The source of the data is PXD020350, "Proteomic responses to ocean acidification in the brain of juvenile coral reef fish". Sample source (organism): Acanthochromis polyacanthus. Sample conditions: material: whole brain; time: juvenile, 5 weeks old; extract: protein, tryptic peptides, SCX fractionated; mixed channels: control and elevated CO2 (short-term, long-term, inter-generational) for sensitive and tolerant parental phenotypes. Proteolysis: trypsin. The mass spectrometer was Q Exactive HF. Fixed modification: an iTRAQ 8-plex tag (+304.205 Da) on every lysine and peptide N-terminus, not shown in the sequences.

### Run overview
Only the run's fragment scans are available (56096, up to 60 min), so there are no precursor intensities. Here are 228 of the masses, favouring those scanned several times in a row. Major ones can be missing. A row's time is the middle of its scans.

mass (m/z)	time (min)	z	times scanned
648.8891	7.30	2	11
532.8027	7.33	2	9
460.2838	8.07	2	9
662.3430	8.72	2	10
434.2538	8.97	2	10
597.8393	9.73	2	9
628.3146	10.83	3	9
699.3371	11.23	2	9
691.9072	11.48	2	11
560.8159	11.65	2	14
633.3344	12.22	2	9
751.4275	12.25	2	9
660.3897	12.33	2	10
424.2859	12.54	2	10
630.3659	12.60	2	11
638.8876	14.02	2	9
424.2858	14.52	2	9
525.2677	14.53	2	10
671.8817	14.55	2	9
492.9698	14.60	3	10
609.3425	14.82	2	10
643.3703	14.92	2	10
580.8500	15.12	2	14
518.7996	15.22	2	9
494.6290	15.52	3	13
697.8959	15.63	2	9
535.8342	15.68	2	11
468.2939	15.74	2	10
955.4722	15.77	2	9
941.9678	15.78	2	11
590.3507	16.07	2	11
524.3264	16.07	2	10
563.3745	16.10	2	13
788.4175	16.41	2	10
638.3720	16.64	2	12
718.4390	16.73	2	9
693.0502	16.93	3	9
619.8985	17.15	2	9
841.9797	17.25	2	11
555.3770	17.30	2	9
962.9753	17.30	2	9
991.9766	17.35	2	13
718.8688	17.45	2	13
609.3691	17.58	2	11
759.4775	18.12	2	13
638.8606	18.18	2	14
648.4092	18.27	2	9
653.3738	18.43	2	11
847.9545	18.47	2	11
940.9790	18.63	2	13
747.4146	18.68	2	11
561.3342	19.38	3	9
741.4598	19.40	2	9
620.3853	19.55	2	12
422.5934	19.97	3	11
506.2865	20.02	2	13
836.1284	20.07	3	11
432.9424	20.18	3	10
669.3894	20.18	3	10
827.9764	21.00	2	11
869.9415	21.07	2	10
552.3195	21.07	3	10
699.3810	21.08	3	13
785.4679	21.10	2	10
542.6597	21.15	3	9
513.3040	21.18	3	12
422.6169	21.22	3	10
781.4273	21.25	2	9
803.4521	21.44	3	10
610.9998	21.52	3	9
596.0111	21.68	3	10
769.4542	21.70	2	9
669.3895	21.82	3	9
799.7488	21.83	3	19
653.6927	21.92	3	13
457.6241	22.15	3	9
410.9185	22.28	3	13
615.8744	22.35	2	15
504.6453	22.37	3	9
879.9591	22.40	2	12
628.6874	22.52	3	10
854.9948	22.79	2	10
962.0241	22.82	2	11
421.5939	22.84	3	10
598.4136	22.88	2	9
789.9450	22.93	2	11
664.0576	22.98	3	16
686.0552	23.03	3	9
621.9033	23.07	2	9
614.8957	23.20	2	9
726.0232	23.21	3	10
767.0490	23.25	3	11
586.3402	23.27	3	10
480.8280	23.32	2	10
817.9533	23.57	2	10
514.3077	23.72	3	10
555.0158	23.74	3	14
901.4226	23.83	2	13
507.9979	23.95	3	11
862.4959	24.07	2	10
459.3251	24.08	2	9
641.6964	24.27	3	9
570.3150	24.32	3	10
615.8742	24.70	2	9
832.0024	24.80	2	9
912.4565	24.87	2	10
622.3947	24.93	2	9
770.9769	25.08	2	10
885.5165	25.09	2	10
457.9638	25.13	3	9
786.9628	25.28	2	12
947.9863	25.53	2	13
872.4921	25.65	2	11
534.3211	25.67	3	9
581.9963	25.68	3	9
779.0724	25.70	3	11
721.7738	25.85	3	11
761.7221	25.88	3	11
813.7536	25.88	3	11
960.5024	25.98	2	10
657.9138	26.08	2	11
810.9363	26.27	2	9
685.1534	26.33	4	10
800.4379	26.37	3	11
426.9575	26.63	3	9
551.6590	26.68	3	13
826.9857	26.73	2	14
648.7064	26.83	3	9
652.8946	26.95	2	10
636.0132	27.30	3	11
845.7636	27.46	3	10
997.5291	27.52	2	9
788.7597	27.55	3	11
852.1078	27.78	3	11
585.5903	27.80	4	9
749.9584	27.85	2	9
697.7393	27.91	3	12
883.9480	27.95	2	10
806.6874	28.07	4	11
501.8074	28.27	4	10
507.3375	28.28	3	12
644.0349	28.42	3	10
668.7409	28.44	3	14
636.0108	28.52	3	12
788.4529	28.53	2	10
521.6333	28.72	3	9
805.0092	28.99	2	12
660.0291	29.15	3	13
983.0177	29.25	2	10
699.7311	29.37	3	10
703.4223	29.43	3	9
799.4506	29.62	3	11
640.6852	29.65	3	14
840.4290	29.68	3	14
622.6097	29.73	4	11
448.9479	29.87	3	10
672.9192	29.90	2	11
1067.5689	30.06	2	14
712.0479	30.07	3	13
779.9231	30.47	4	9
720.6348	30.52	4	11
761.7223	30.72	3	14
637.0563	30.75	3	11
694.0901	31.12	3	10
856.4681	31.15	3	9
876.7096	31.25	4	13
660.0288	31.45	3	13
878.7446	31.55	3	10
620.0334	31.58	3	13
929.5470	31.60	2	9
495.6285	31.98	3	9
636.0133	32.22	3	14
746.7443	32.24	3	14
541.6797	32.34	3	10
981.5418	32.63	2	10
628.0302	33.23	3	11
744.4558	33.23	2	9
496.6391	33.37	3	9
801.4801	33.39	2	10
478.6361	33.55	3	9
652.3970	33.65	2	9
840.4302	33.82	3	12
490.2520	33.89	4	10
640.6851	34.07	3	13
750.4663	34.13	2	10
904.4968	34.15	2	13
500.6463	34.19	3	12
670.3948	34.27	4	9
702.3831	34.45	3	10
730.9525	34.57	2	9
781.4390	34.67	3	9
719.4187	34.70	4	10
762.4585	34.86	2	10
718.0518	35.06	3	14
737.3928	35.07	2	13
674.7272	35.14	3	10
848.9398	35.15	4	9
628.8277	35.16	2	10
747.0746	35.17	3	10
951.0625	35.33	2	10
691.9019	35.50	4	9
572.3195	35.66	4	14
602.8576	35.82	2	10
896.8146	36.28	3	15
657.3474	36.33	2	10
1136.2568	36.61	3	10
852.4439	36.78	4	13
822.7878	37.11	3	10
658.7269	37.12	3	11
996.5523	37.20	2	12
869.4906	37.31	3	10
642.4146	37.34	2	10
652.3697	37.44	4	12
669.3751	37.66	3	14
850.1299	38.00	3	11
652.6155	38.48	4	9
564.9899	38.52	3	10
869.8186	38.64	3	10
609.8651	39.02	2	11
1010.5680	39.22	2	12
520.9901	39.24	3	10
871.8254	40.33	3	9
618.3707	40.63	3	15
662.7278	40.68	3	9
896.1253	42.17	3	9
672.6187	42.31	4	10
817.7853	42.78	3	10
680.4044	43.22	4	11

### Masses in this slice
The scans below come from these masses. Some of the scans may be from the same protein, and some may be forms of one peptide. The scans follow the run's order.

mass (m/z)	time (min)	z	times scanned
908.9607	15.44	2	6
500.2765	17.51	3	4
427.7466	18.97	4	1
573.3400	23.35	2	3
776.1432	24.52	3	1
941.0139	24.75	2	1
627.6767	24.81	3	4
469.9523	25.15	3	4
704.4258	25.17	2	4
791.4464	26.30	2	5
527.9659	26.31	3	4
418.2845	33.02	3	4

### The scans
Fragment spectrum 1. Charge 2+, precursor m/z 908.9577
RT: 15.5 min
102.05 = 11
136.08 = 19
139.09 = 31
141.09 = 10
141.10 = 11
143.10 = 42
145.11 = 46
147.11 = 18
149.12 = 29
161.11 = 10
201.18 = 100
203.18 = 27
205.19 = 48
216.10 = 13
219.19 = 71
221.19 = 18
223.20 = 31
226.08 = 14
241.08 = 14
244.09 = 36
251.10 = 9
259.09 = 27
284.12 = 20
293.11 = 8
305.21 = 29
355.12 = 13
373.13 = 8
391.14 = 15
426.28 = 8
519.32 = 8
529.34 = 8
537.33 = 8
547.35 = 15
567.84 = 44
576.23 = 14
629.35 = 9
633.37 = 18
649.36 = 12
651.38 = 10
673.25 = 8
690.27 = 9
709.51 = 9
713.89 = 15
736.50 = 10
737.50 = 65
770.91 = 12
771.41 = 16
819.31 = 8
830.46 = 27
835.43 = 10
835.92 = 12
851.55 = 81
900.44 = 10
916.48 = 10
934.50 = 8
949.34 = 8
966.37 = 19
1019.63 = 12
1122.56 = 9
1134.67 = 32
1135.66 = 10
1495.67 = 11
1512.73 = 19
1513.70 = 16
Top hit: KNPADYENEE, confident, 99%
Source protein: Cytochrome b-c1 complex subunit 8 (A0A3Q1FU21)
Peak labels:
102.05 → Imm-E
136.08 → Imm-Y
259.09 → y2-H2O
284.12 → internal PAD
305.21 → cleaved tag
373.13 → y3-H2O
391.14 → y3
567.84 → b5++
576.23 → internal PADYE
649.36 → b6++
690.27 → internal PADYEN
709.51 → a1
713.89 → b7++
737.50 → b1
770.91 → b8++
771.41 → b8++ 13C
835.43 → b9++
835.92 → b9++ 13C
851.55 → b2
900.44 → prec-NH3++
949.34 → y8-NH3
966.37 → y8
1019.63 → b4
1134.67 → b5

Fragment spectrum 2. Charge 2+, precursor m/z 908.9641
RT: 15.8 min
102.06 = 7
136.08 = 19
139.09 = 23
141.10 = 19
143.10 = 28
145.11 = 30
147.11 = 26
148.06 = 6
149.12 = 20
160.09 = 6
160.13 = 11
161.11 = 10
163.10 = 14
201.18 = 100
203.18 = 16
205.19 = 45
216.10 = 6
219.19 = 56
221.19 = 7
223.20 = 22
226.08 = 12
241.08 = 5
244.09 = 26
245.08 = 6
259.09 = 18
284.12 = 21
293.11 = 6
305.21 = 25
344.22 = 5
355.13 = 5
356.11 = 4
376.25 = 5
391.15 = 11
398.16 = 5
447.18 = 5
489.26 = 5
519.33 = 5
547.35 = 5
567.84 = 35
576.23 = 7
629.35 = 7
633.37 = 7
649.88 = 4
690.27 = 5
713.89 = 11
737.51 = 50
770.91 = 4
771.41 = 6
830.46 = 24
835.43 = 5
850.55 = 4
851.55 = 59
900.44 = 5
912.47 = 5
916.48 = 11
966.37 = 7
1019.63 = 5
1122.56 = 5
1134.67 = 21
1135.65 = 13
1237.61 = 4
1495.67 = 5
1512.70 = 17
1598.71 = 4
Same precursor as scan 1 and at about the same time. The peaks in common include scan 1's b4, b5, b5++, b7++, b8++, b9++, y3 and y8.
Top hit: KNPADYENEE, confident, 99%
Source protein: Cytochrome b-c1 complex subunit 8 (A0A3Q1FU21)
Peak labels:
102.06 → Imm-E
136.08 → Imm-Y
148.06 → y1
259.09 → y2-H2O
284.12 → internal PAD
305.21 → cleaved tag
391.15 → y3
398.16 → internal NPAD
447.18 → internal PADY
567.84 → b5++
576.23 → internal PADYE
690.27 → internal PADYEN
713.89 → b7++
737.51 → b1
770.91 → b8++
771.41 → b8++ 13C
835.43 → b9++
851.55 → b2
900.44 → prec-NH3++
966.37 → y8
1019.63 → b4
1134.67 → b5

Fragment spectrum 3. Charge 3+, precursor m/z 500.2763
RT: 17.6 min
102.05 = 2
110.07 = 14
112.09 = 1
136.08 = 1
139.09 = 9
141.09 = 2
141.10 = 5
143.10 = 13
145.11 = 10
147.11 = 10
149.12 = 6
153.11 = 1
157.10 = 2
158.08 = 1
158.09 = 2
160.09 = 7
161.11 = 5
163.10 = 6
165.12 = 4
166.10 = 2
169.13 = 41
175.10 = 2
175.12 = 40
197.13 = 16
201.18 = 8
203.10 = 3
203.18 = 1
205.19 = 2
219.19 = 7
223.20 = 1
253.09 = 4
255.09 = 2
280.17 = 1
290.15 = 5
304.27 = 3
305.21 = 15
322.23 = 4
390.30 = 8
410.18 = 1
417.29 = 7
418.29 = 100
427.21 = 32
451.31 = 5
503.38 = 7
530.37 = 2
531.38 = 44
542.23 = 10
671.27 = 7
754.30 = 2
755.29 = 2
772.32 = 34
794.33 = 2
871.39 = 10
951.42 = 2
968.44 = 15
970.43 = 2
Top hit: LIPVTEDHDR, confident, 99%
Source protein: Biliverdin reductase B (A0A3Q1G0W2)
Peak labels:
102.05 → Imm-E
110.07 → Imm-H
112.09 → Imm-R-NH3
158.09 → y1-NH3
169.13 → internal PV-CO
175.12 → y1
197.13 → internal PV
253.09 → internal DH
290.15 → y2
305.21 → cleaved tag
390.30 → a1
410.18 → y3-NH3
418.29 → b1
427.21 → y3
503.38 → a2
531.38 → b2
542.23 → y4
671.27 → y5
754.30 → y6-H2O
755.29 → y6-NH3
772.32 → y6
871.39 → y7
951.42 → y8-NH3
968.44 → y8

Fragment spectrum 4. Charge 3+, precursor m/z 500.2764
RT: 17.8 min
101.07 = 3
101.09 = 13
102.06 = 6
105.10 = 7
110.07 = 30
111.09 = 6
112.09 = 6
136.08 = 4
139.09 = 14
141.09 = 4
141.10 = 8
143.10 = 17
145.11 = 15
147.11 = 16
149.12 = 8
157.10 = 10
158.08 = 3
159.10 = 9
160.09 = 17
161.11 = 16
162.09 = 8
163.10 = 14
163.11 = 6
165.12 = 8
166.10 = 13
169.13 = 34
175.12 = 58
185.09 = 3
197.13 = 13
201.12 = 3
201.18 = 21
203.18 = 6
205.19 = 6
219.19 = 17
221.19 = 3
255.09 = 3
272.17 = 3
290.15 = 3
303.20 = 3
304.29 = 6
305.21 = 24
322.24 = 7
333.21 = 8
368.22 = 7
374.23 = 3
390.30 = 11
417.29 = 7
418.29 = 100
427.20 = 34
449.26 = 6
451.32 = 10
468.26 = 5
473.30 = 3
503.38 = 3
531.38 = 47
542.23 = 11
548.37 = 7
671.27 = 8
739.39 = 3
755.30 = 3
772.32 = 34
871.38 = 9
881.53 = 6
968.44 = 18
Same precursor as scan 3 and at about the same time. The peaks in common include scan 3's y1, y2, y3, y4, y5, y6, y7 and y8.
Top hit: LIPVTEDHDR, confident, 99%
Source protein: Biliverdin reductase B (A0A3Q1G0W2)
Peak labels:
102.06 → Imm-E
110.07 → Imm-H
112.09 → Imm-R-NH3
169.13 → internal PV-CO
175.12 → y1
197.13 → internal PV
201.12 → internal VT
290.15 → y2
305.21 → cleaved tag
390.30 → a1
418.29 → b1
427.20 → y3
503.38 → a2
531.38 → b2
542.23 → y4
671.27 → y5
755.30 → y6-NH3
772.32 → y6
871.38 → y7
968.44 → y8

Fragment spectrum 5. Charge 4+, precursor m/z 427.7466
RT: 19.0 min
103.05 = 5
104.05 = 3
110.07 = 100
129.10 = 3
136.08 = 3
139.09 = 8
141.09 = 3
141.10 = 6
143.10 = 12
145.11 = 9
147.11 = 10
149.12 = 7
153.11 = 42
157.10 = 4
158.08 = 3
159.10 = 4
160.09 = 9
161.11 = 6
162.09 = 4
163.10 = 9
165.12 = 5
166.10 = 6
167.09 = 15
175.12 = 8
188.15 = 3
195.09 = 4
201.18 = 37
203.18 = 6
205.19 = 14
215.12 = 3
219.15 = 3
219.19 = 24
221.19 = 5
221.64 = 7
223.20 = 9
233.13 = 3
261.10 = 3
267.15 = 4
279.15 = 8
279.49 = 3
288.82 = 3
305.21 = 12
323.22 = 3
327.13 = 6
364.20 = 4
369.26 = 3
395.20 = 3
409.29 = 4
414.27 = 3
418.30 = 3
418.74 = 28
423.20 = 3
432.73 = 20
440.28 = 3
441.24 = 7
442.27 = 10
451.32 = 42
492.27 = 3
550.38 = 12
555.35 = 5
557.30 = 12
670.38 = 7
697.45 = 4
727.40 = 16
Top hit: HDLGHFFVK, probable, 90%
Source protein: Biliverdin reductase B (A0A3Q1G0W2)
Peak labels:
110.07 → Imm-H
221.64 → b1++
279.15 → b2++
288.82 → b5+++
305.21 → cleaved tag
364.20 → b4++
414.27 → a1
423.20 → internal DLGH
432.73 → b5++
442.27 → b1
451.32 → y1
550.38 → y2
557.30 → b2
670.38 → b3
697.45 → y3
727.40 → b4

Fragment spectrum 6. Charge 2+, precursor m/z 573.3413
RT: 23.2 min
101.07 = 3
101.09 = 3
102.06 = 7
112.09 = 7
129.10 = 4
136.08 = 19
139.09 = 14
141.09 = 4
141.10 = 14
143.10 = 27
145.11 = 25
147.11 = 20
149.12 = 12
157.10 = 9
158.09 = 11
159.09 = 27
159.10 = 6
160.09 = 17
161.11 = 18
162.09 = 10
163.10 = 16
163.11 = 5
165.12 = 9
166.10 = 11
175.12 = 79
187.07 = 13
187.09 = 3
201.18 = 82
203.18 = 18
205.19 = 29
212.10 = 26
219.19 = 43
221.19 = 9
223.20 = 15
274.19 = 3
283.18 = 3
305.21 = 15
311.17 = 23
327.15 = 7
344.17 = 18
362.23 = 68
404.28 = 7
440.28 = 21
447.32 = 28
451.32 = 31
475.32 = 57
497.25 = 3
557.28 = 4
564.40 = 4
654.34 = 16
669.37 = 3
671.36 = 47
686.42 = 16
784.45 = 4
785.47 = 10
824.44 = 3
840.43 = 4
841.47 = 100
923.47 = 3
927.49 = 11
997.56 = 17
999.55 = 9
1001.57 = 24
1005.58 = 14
Top hit: GIPNVWR, confident, 99%
Source protein: Cytochrome b-c1 complex subunit 8 (A0A3Q1FU21)
Peak labels:
112.09 → Imm-R-NH3
158.09 → y1-NH3
159.09 → Imm-W
175.12 → y1
305.21 → cleaved tag
311.17 → internal PNV
344.17 → y2-NH3
362.23 → b1
447.32 → a2
475.32 → b2
497.25 → internal PNVW
557.28 → y4-NH3
654.34 → y5-NH3
669.37 → b4-NH3
671.36 → y5
686.42 → b4
784.45 → y6
785.47 → b5

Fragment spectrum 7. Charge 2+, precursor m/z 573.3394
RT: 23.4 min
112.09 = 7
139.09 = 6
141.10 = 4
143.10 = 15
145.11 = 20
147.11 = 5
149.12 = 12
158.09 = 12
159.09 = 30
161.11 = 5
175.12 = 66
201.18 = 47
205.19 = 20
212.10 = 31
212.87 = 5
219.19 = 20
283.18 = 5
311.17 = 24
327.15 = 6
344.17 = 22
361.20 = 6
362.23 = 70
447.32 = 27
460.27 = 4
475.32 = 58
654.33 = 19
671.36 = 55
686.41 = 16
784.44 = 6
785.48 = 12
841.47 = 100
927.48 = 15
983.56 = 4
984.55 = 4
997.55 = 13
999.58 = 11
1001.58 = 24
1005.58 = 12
Same precursor as scan 6 and at about the same time. Recurring here: scan 6's b1, b2, b4, b5, y1, y5 and y6.
Top hit: GIPNVWR, confident, 99%
Source protein: Cytochrome b-c1 complex subunit 8 (A0A3Q1FU21)
Peak labels:
112.09 → Imm-R-NH3
158.09 → y1-NH3
159.09 → Imm-W
175.12 → y1
212.10 → internal PN
311.17 → internal PNV
344.17 → y2-NH3
361.20 → y2
362.23 → b1
447.32 → a2
460.27 → y3
475.32 → b2
654.33 → y5-NH3
671.36 → y5
686.41 → b4
784.44 → y6
785.48 → b5

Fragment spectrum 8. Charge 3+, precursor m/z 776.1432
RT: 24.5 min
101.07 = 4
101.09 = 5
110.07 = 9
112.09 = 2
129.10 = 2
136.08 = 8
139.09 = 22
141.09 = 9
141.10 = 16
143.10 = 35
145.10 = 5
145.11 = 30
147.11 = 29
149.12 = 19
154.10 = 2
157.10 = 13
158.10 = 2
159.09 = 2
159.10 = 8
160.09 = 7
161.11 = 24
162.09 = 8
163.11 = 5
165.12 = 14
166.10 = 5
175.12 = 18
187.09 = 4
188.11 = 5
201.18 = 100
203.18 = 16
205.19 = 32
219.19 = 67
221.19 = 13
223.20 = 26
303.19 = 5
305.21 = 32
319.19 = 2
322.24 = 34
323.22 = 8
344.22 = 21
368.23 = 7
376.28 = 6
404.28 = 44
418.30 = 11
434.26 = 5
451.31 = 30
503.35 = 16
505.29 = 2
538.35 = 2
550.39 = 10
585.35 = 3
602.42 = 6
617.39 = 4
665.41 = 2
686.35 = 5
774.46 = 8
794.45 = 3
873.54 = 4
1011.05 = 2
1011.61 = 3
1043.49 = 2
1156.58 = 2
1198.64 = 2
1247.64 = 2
Top hit: VVVGDVLNKEDVK, confident, 99%
Source protein: Biliverdin reductase B (A0A3Q1G0W2)
Peak labels:
305.21 → cleaved tag
376.28 → a1
404.28 → b1
451.31 → y1
503.35 → b2
550.39 → y2
602.42 → b3
665.41 → y3
774.46 → b5
794.45 → y4
873.54 → b6

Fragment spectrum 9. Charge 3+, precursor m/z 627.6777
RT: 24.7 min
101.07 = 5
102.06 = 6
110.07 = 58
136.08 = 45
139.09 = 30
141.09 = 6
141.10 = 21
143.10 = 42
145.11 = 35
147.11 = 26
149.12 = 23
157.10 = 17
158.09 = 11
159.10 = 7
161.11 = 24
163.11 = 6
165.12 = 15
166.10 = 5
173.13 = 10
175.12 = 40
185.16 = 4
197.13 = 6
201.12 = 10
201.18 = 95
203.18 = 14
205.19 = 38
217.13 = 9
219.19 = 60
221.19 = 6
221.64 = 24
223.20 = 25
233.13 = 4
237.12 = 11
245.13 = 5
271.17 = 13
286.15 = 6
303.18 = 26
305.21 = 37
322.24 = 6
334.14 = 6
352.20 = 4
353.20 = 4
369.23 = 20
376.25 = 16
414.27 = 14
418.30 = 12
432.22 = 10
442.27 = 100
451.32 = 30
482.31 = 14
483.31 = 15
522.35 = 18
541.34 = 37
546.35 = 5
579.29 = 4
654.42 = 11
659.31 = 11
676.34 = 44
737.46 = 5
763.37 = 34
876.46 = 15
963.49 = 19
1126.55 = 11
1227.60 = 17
Top hit: HVITYSLSPFEQR, confident, 99%
Source protein: Cytochrome b-c1 complex subunit 8 (A0A3Q1FU21)
Peak labels:
101.07 → Imm-Q
102.06 → Imm-E
110.07 → Imm-H
136.08 → Imm-Y
158.09 → y1-NH3
173.13 → internal SL-CO
175.12 → y1
201.12 → internal SL
217.13 → internal PF-CO
221.64 → b1++
245.13 → internal PF
271.17 → b2++
286.15 → y2-NH3
303.18 → y2
305.21 → cleaved tag
414.27 → a1
432.22 → y3
442.27 → b1
541.34 → b2
579.29 → y4
654.42 → b3
659.31 → y5-NH3
676.34 → y5
737.46 → b4-H2O
763.37 → y6
876.46 → y7
963.49 → y8
1126.55 → y9
1227.60 → y10

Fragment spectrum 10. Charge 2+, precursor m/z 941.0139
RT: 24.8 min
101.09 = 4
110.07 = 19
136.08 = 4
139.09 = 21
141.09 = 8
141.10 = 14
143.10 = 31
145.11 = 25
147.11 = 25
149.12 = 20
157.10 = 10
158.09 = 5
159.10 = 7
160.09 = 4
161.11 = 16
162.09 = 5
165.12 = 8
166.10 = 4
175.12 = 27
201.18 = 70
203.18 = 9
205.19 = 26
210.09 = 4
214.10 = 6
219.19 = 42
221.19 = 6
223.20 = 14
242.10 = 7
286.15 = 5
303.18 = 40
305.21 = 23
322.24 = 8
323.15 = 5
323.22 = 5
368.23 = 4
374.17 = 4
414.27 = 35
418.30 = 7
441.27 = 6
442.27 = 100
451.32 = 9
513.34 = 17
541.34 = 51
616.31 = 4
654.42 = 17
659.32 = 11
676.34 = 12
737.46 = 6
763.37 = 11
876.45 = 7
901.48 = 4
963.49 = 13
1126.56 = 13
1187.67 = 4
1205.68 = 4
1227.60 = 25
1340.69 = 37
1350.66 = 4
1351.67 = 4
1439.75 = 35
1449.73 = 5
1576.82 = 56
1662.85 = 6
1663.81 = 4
Same neutral mass as scan 9, in a different charge state and at about the same time. Shared peaks include scan 9's y1, y2, y5, y6, y7, y8, y9 and y10.
Top hit: HVITYSLSPFEQR, confident, 99%
Source protein: Cytochrome b-c1 complex subunit 8 (A0A3Q1FU21)
Peak labels:
110.07 → Imm-H
136.08 → Imm-Y
158.09 → y1-NH3
175.12 → y1
286.15 → y2-NH3
303.18 → y2
305.21 → cleaved tag
374.17 → internal PFE
414.27 → a1
442.27 → b1
513.34 → a2
541.34 → b2
654.42 → b3
659.32 → y5-NH3
676.34 → y5
737.46 → b4-H2O
763.37 → y6
876.45 → y7
963.49 → y8
1126.56 → y9
1187.67 → b8-H2O
1205.68 → b8
1227.60 → y10
1340.69 → y11
1439.75 → y12

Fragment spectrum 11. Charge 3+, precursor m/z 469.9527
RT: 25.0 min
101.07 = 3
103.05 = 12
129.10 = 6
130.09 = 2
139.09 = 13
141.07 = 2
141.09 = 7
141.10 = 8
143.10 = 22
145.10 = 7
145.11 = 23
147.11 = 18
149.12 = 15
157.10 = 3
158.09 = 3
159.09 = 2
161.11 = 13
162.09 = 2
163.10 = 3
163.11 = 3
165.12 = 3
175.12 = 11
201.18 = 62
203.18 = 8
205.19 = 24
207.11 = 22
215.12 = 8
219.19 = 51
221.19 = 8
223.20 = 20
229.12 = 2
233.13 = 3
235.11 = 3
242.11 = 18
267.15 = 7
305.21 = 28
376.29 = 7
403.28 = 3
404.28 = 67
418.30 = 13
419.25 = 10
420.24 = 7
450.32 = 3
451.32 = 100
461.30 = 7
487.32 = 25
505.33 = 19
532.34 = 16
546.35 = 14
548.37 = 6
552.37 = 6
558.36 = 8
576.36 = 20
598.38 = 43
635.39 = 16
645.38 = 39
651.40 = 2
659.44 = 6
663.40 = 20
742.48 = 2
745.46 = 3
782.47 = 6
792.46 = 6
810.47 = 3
Top hit: VTASFFK, confident, 99%
Source protein: Cytochrome b-c1 complex subunit 8 (A0A3Q1FU21)
Peak labels:
305.21 → cleaved tag
376.29 → a1
404.28 → b1
451.32 → y1
487.32 → b2-H2O
505.33 → b2
548.37 → a3
558.36 → b3-H2O
576.36 → b3
598.38 → y2
645.38 → b4-H2O
663.40 → b4
745.46 → y3
782.47 → a5
792.46 → b5-H2O
810.47 → b5

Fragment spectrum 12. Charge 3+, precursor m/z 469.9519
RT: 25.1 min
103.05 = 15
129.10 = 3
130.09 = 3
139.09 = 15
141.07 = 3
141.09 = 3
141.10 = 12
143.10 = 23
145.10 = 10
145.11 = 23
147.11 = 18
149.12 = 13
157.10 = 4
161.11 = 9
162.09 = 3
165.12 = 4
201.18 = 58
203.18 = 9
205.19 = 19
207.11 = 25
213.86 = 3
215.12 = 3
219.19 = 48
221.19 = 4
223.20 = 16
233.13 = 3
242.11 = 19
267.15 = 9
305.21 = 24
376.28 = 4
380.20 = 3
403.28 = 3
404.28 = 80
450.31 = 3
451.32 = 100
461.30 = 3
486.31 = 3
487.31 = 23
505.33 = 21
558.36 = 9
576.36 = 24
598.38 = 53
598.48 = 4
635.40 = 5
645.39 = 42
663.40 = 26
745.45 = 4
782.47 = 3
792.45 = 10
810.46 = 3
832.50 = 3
Same precursor as scan 11 and at about the same time. Recurring here: scan 11's b1, b2, b3, b4, b5, y1, y2 and y3.
Top hit: VTASFFK, confident, 99%
Source protein: Cytochrome b-c1 complex subunit 8 (A0A3Q1FU21)
Peak labels:
305.21 → cleaved tag
376.28 → a1
404.28 → b1
451.32 → y1
487.31 → b2-H2O
505.33 → b2
558.36 → b3-H2O
576.36 → b3
598.38 → y2
635.40 → a4
645.39 → b4-H2O
663.40 → b4
745.45 → y3
782.47 → a5
792.45 → b5-H2O
810.46 → b5
832.50 → y4

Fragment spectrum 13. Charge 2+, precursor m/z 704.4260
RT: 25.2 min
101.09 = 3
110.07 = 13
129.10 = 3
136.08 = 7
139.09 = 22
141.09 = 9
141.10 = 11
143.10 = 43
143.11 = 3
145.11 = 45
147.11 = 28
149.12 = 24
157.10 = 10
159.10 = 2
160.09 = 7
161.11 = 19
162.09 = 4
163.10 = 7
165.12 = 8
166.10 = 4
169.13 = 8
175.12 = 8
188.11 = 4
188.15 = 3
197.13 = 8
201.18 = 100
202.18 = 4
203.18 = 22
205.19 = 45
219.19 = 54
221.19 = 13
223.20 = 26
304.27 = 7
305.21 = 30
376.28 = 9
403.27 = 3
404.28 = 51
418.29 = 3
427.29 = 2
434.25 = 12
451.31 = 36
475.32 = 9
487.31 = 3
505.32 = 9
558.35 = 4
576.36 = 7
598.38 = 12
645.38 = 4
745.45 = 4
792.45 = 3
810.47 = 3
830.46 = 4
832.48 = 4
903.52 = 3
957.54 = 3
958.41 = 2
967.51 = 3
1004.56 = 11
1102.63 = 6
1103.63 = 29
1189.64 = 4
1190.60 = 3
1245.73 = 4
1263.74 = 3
The same neutral mass as scan 11, at another charge and at about the same time. Recurring here: that scan's b1, b2, b3, b5, y1, y2 and y3.
Top hit: VTASFFK, confident, 99%
Source protein: Cytochrome b-c1 complex subunit 8 (A0A3Q1FU21)
Peak labels:
305.21 → cleaved tag
376.28 → a1
404.28 → b1
451.31 → y1
487.31 → b2-H2O
505.32 → b2
558.35 → b3-H2O
576.36 → b3
598.38 → y2
645.38 → b4-H2O
745.45 → y3
792.45 → b5-H2O
810.47 → b5
832.48 → y4
903.52 → y5
957.54 → b6
1004.56 → y6

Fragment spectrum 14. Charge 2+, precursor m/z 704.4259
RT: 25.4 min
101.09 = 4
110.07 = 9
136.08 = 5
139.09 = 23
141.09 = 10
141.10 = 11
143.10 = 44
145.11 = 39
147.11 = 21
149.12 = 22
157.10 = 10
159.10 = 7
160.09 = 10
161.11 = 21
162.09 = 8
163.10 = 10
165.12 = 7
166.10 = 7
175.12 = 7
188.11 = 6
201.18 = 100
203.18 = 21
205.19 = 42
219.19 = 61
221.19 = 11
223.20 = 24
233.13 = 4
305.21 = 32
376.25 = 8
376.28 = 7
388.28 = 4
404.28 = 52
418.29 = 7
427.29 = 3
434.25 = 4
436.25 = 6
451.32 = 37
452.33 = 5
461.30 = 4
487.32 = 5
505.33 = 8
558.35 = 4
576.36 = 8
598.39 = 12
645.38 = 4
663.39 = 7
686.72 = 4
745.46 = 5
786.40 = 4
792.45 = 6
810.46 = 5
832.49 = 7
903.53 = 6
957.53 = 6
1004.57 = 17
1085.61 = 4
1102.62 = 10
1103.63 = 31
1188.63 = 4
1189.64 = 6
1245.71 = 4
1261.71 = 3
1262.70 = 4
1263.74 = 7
Same precursor as scan 13 and at about the same time. Shared peaks include that scan's b5, b6, y1, y2, y3, y4, y5 and y6.
Top hit: VTASFFK, confident, 99%
Source protein: Cytochrome b-c1 complex subunit 8 (A0A3Q1FU21)
Peak labels:
305.21 → cleaved tag
376.28 → a1
404.28 → b1
451.32 → y1
487.32 → b2-H2O
505.33 → b2
558.35 → b3-H2O
576.36 → b3
598.39 → y2
645.38 → b4-H2O
663.39 → b4
745.46 → y3
792.45 → b5-H2O
810.46 → b5
832.49 → y4
903.53 → y5
957.53 → b6
1004.57 → y6

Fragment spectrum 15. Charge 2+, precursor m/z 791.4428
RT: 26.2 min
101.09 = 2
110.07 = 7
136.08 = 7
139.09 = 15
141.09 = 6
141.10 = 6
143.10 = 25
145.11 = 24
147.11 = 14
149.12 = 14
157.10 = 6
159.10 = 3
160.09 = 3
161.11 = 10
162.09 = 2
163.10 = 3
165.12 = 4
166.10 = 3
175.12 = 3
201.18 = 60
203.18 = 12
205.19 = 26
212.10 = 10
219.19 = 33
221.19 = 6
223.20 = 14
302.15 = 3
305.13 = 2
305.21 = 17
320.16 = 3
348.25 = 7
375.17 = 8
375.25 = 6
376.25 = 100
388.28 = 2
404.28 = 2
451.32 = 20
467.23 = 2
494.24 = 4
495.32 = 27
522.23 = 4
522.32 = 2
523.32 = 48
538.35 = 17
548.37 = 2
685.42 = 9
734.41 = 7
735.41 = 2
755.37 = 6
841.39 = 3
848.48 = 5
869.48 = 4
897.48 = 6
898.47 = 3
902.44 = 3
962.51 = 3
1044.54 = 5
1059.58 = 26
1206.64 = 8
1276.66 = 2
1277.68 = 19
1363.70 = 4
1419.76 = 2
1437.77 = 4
Top hit: AFPNYFSK, confident, 99%
Source protein: Cytochrome b-c1 complex subunit 8 (A0A3Q1FU21)
Peak labels:
136.08 → Imm-Y
212.10 → internal PN
305.21 → cleaved tag
348.25 → a1
375.17 → internal PNY
376.25 → b1
451.32 → y1
495.32 → a2
522.23 → internal FPNY
523.32 → b2
538.35 → y2
685.42 → y3
734.41 → b4
848.48 → y4
869.48 → a5
897.48 → b5
962.51 → y5
1044.54 → b6
1059.58 → y6
1206.64 → y7

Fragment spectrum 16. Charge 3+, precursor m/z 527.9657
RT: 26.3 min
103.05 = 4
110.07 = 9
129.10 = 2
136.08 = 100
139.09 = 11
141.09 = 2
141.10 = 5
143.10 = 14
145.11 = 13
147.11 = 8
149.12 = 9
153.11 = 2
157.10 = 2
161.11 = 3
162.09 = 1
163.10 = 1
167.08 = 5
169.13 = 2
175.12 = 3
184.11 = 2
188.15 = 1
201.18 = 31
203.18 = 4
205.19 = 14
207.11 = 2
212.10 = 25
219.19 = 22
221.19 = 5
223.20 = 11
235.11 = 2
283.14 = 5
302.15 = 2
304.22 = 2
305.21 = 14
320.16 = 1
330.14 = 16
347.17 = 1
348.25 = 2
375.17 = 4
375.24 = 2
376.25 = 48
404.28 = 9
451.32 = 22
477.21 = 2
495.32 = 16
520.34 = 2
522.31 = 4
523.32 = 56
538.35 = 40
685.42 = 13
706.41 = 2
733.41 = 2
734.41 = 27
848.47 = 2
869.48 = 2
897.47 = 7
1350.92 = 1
The same neutral mass as scan 15, in a different charge state and at about the same time. Shared peaks include that scan's b1, b2, b4, b5, y1, y2, y3 and y4.
Top hit: AFPNYFSK, confident, 99%
Source protein: Cytochrome b-c1 complex subunit 8 (A0A3Q1FU21)
Peak labels:
136.08 → Imm-Y
184.11 → internal PN-CO
207.11 → internal FS-CO
212.10 → internal PN
235.11 → internal FS
305.21 → cleaved tag
348.25 → a1
375.17 → internal PNY
376.25 → b1
451.32 → y1
495.32 → a2
520.34 → y2-H2O
523.32 → b2
538.35 → y2
685.42 → y3
706.41 → a4
734.41 → b4
848.47 → y4
869.48 → a5
897.47 → b5

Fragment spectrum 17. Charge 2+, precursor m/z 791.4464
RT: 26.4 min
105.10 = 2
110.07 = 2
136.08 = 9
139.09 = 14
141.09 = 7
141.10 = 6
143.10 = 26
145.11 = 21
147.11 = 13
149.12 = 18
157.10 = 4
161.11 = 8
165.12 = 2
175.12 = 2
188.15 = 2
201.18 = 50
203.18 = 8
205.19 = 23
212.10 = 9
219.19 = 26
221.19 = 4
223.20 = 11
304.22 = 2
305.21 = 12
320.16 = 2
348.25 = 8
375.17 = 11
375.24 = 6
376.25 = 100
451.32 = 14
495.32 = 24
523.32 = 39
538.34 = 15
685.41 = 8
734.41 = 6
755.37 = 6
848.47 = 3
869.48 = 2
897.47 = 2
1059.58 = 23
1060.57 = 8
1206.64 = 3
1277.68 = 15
Same neutral mass as scan 16, at another charge and at about the same time. The peaks in common include scan 16's b1, b2, b4, b5, y1, y2, y3 and y4.
Top hit: AFPNYFSK, confident, 99%
Source protein: Cytochrome b-c1 complex subunit 8 (A0A3Q1FU21)
Peak labels:
136.08 → Imm-Y
212.10 → internal PN
305.21 → cleaved tag
348.25 → a1
375.17 → internal PNY
376.25 → b1
451.32 → y1
495.32 → a2
523.32 → b2
538.34 → y2
685.41 → y3
734.41 → b4
848.47 → y4
869.48 → a5
897.47 → b5
1059.58 → y6
1206.64 → y7

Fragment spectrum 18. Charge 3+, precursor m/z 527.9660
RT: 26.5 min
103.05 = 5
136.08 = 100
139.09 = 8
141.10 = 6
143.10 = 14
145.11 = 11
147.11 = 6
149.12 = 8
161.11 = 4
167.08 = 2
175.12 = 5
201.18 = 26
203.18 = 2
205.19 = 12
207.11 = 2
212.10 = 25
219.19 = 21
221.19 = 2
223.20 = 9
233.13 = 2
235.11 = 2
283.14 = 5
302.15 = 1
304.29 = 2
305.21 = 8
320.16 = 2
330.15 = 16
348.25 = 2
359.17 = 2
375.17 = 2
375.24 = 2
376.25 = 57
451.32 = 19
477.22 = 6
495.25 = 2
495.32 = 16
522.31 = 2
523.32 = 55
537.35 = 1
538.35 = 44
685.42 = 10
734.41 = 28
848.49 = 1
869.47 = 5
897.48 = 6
Same precursor as scan 16 and at about the same time. Recurring here: that scan's b1, b2, b4, b5, y1, y2 and y3.
Top hit: AFPNYFSK, confident, 99%
Source protein: Cytochrome b-c1 complex subunit 8 (A0A3Q1FU21)
Peak labels:
136.08 → Imm-Y
207.11 → internal FS-CO
212.10 → internal PN
235.11 → internal FS
305.21 → cleaved tag
348.25 → a1
359.17 → internal FPN
375.17 → internal PNY
376.25 → b1
451.32 → y1
495.32 → a2
523.32 → b2
538.35 → y2
685.42 → y3
734.41 → b4
897.48 → b5

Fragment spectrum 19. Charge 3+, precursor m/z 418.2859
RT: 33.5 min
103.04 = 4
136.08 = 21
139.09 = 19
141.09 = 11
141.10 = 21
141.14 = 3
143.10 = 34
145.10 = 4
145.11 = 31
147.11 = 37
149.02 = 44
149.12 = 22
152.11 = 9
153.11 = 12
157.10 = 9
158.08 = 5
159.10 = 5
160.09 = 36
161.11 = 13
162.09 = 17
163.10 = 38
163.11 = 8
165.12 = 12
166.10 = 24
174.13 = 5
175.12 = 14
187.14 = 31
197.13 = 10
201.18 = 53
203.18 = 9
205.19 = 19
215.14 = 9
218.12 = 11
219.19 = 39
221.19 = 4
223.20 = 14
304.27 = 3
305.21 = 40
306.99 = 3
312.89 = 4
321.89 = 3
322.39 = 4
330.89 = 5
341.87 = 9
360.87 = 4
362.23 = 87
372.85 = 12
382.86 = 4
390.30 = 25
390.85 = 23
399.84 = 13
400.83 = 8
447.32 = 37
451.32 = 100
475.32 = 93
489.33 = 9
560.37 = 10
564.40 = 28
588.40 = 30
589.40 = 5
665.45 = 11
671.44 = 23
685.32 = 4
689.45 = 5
Top hit: unassigned

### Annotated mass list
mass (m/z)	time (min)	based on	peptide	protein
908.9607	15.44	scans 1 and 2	KNPADYENEE	Cytochrome b-c1 complex subunit 8 (A0A3Q1FU21)
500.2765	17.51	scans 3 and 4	LIPVTEDHDR	Biliverdin reductase B (A0A3Q1G0W2)
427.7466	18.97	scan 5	HDLGHFFVK	Biliverdin reductase B (A0A3Q1G0W2)
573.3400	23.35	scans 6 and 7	GIPNVWR	Cytochrome b-c1 complex subunit 8 (A0A3Q1FU21)
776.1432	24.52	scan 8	VVVGDVLNKEDVK	Biliverdin reductase B (A0A3Q1G0W2)
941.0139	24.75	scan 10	HVITYSLSPFEQR	Cytochrome b-c1 complex subunit 8 (A0A3Q1FU21)
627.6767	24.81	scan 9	HVITYSLSPFEQR	Cytochrome b-c1 complex subunit 8 (A0A3Q1FU21)
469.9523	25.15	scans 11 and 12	VTASFFK	Cytochrome b-c1 complex subunit 8 (A0A3Q1FU21)
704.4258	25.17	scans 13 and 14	VTASFFK	Cytochrome b-c1 complex subunit 8 (A0A3Q1FU21)
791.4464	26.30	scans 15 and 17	AFPNYFSK	Cytochrome b-c1 complex subunit 8 (A0A3Q1FU21)
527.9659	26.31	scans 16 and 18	AFPNYFSK	Cytochrome b-c1 complex subunit 8 (A0A3Q1FU21)
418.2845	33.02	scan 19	unassigned	-

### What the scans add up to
- Scans 1, 2, 6, 7, 9, 10, 11, 12, 13, 14, 15, 16, 17 and 18: 5 peptides of Cytochrome b-c1 complex subunit 8 (A0A3Q1FU21). These scans cover residues 13-40, 42-48 and 73-82 of its 82 residues.
- Scans 3, 4, 5 and 8: 3 peptides of Biliverdin reductase B (A0A3Q1G0W2). These scans cover residues 51-63, 126-135 and 180-188 of its 207 residues.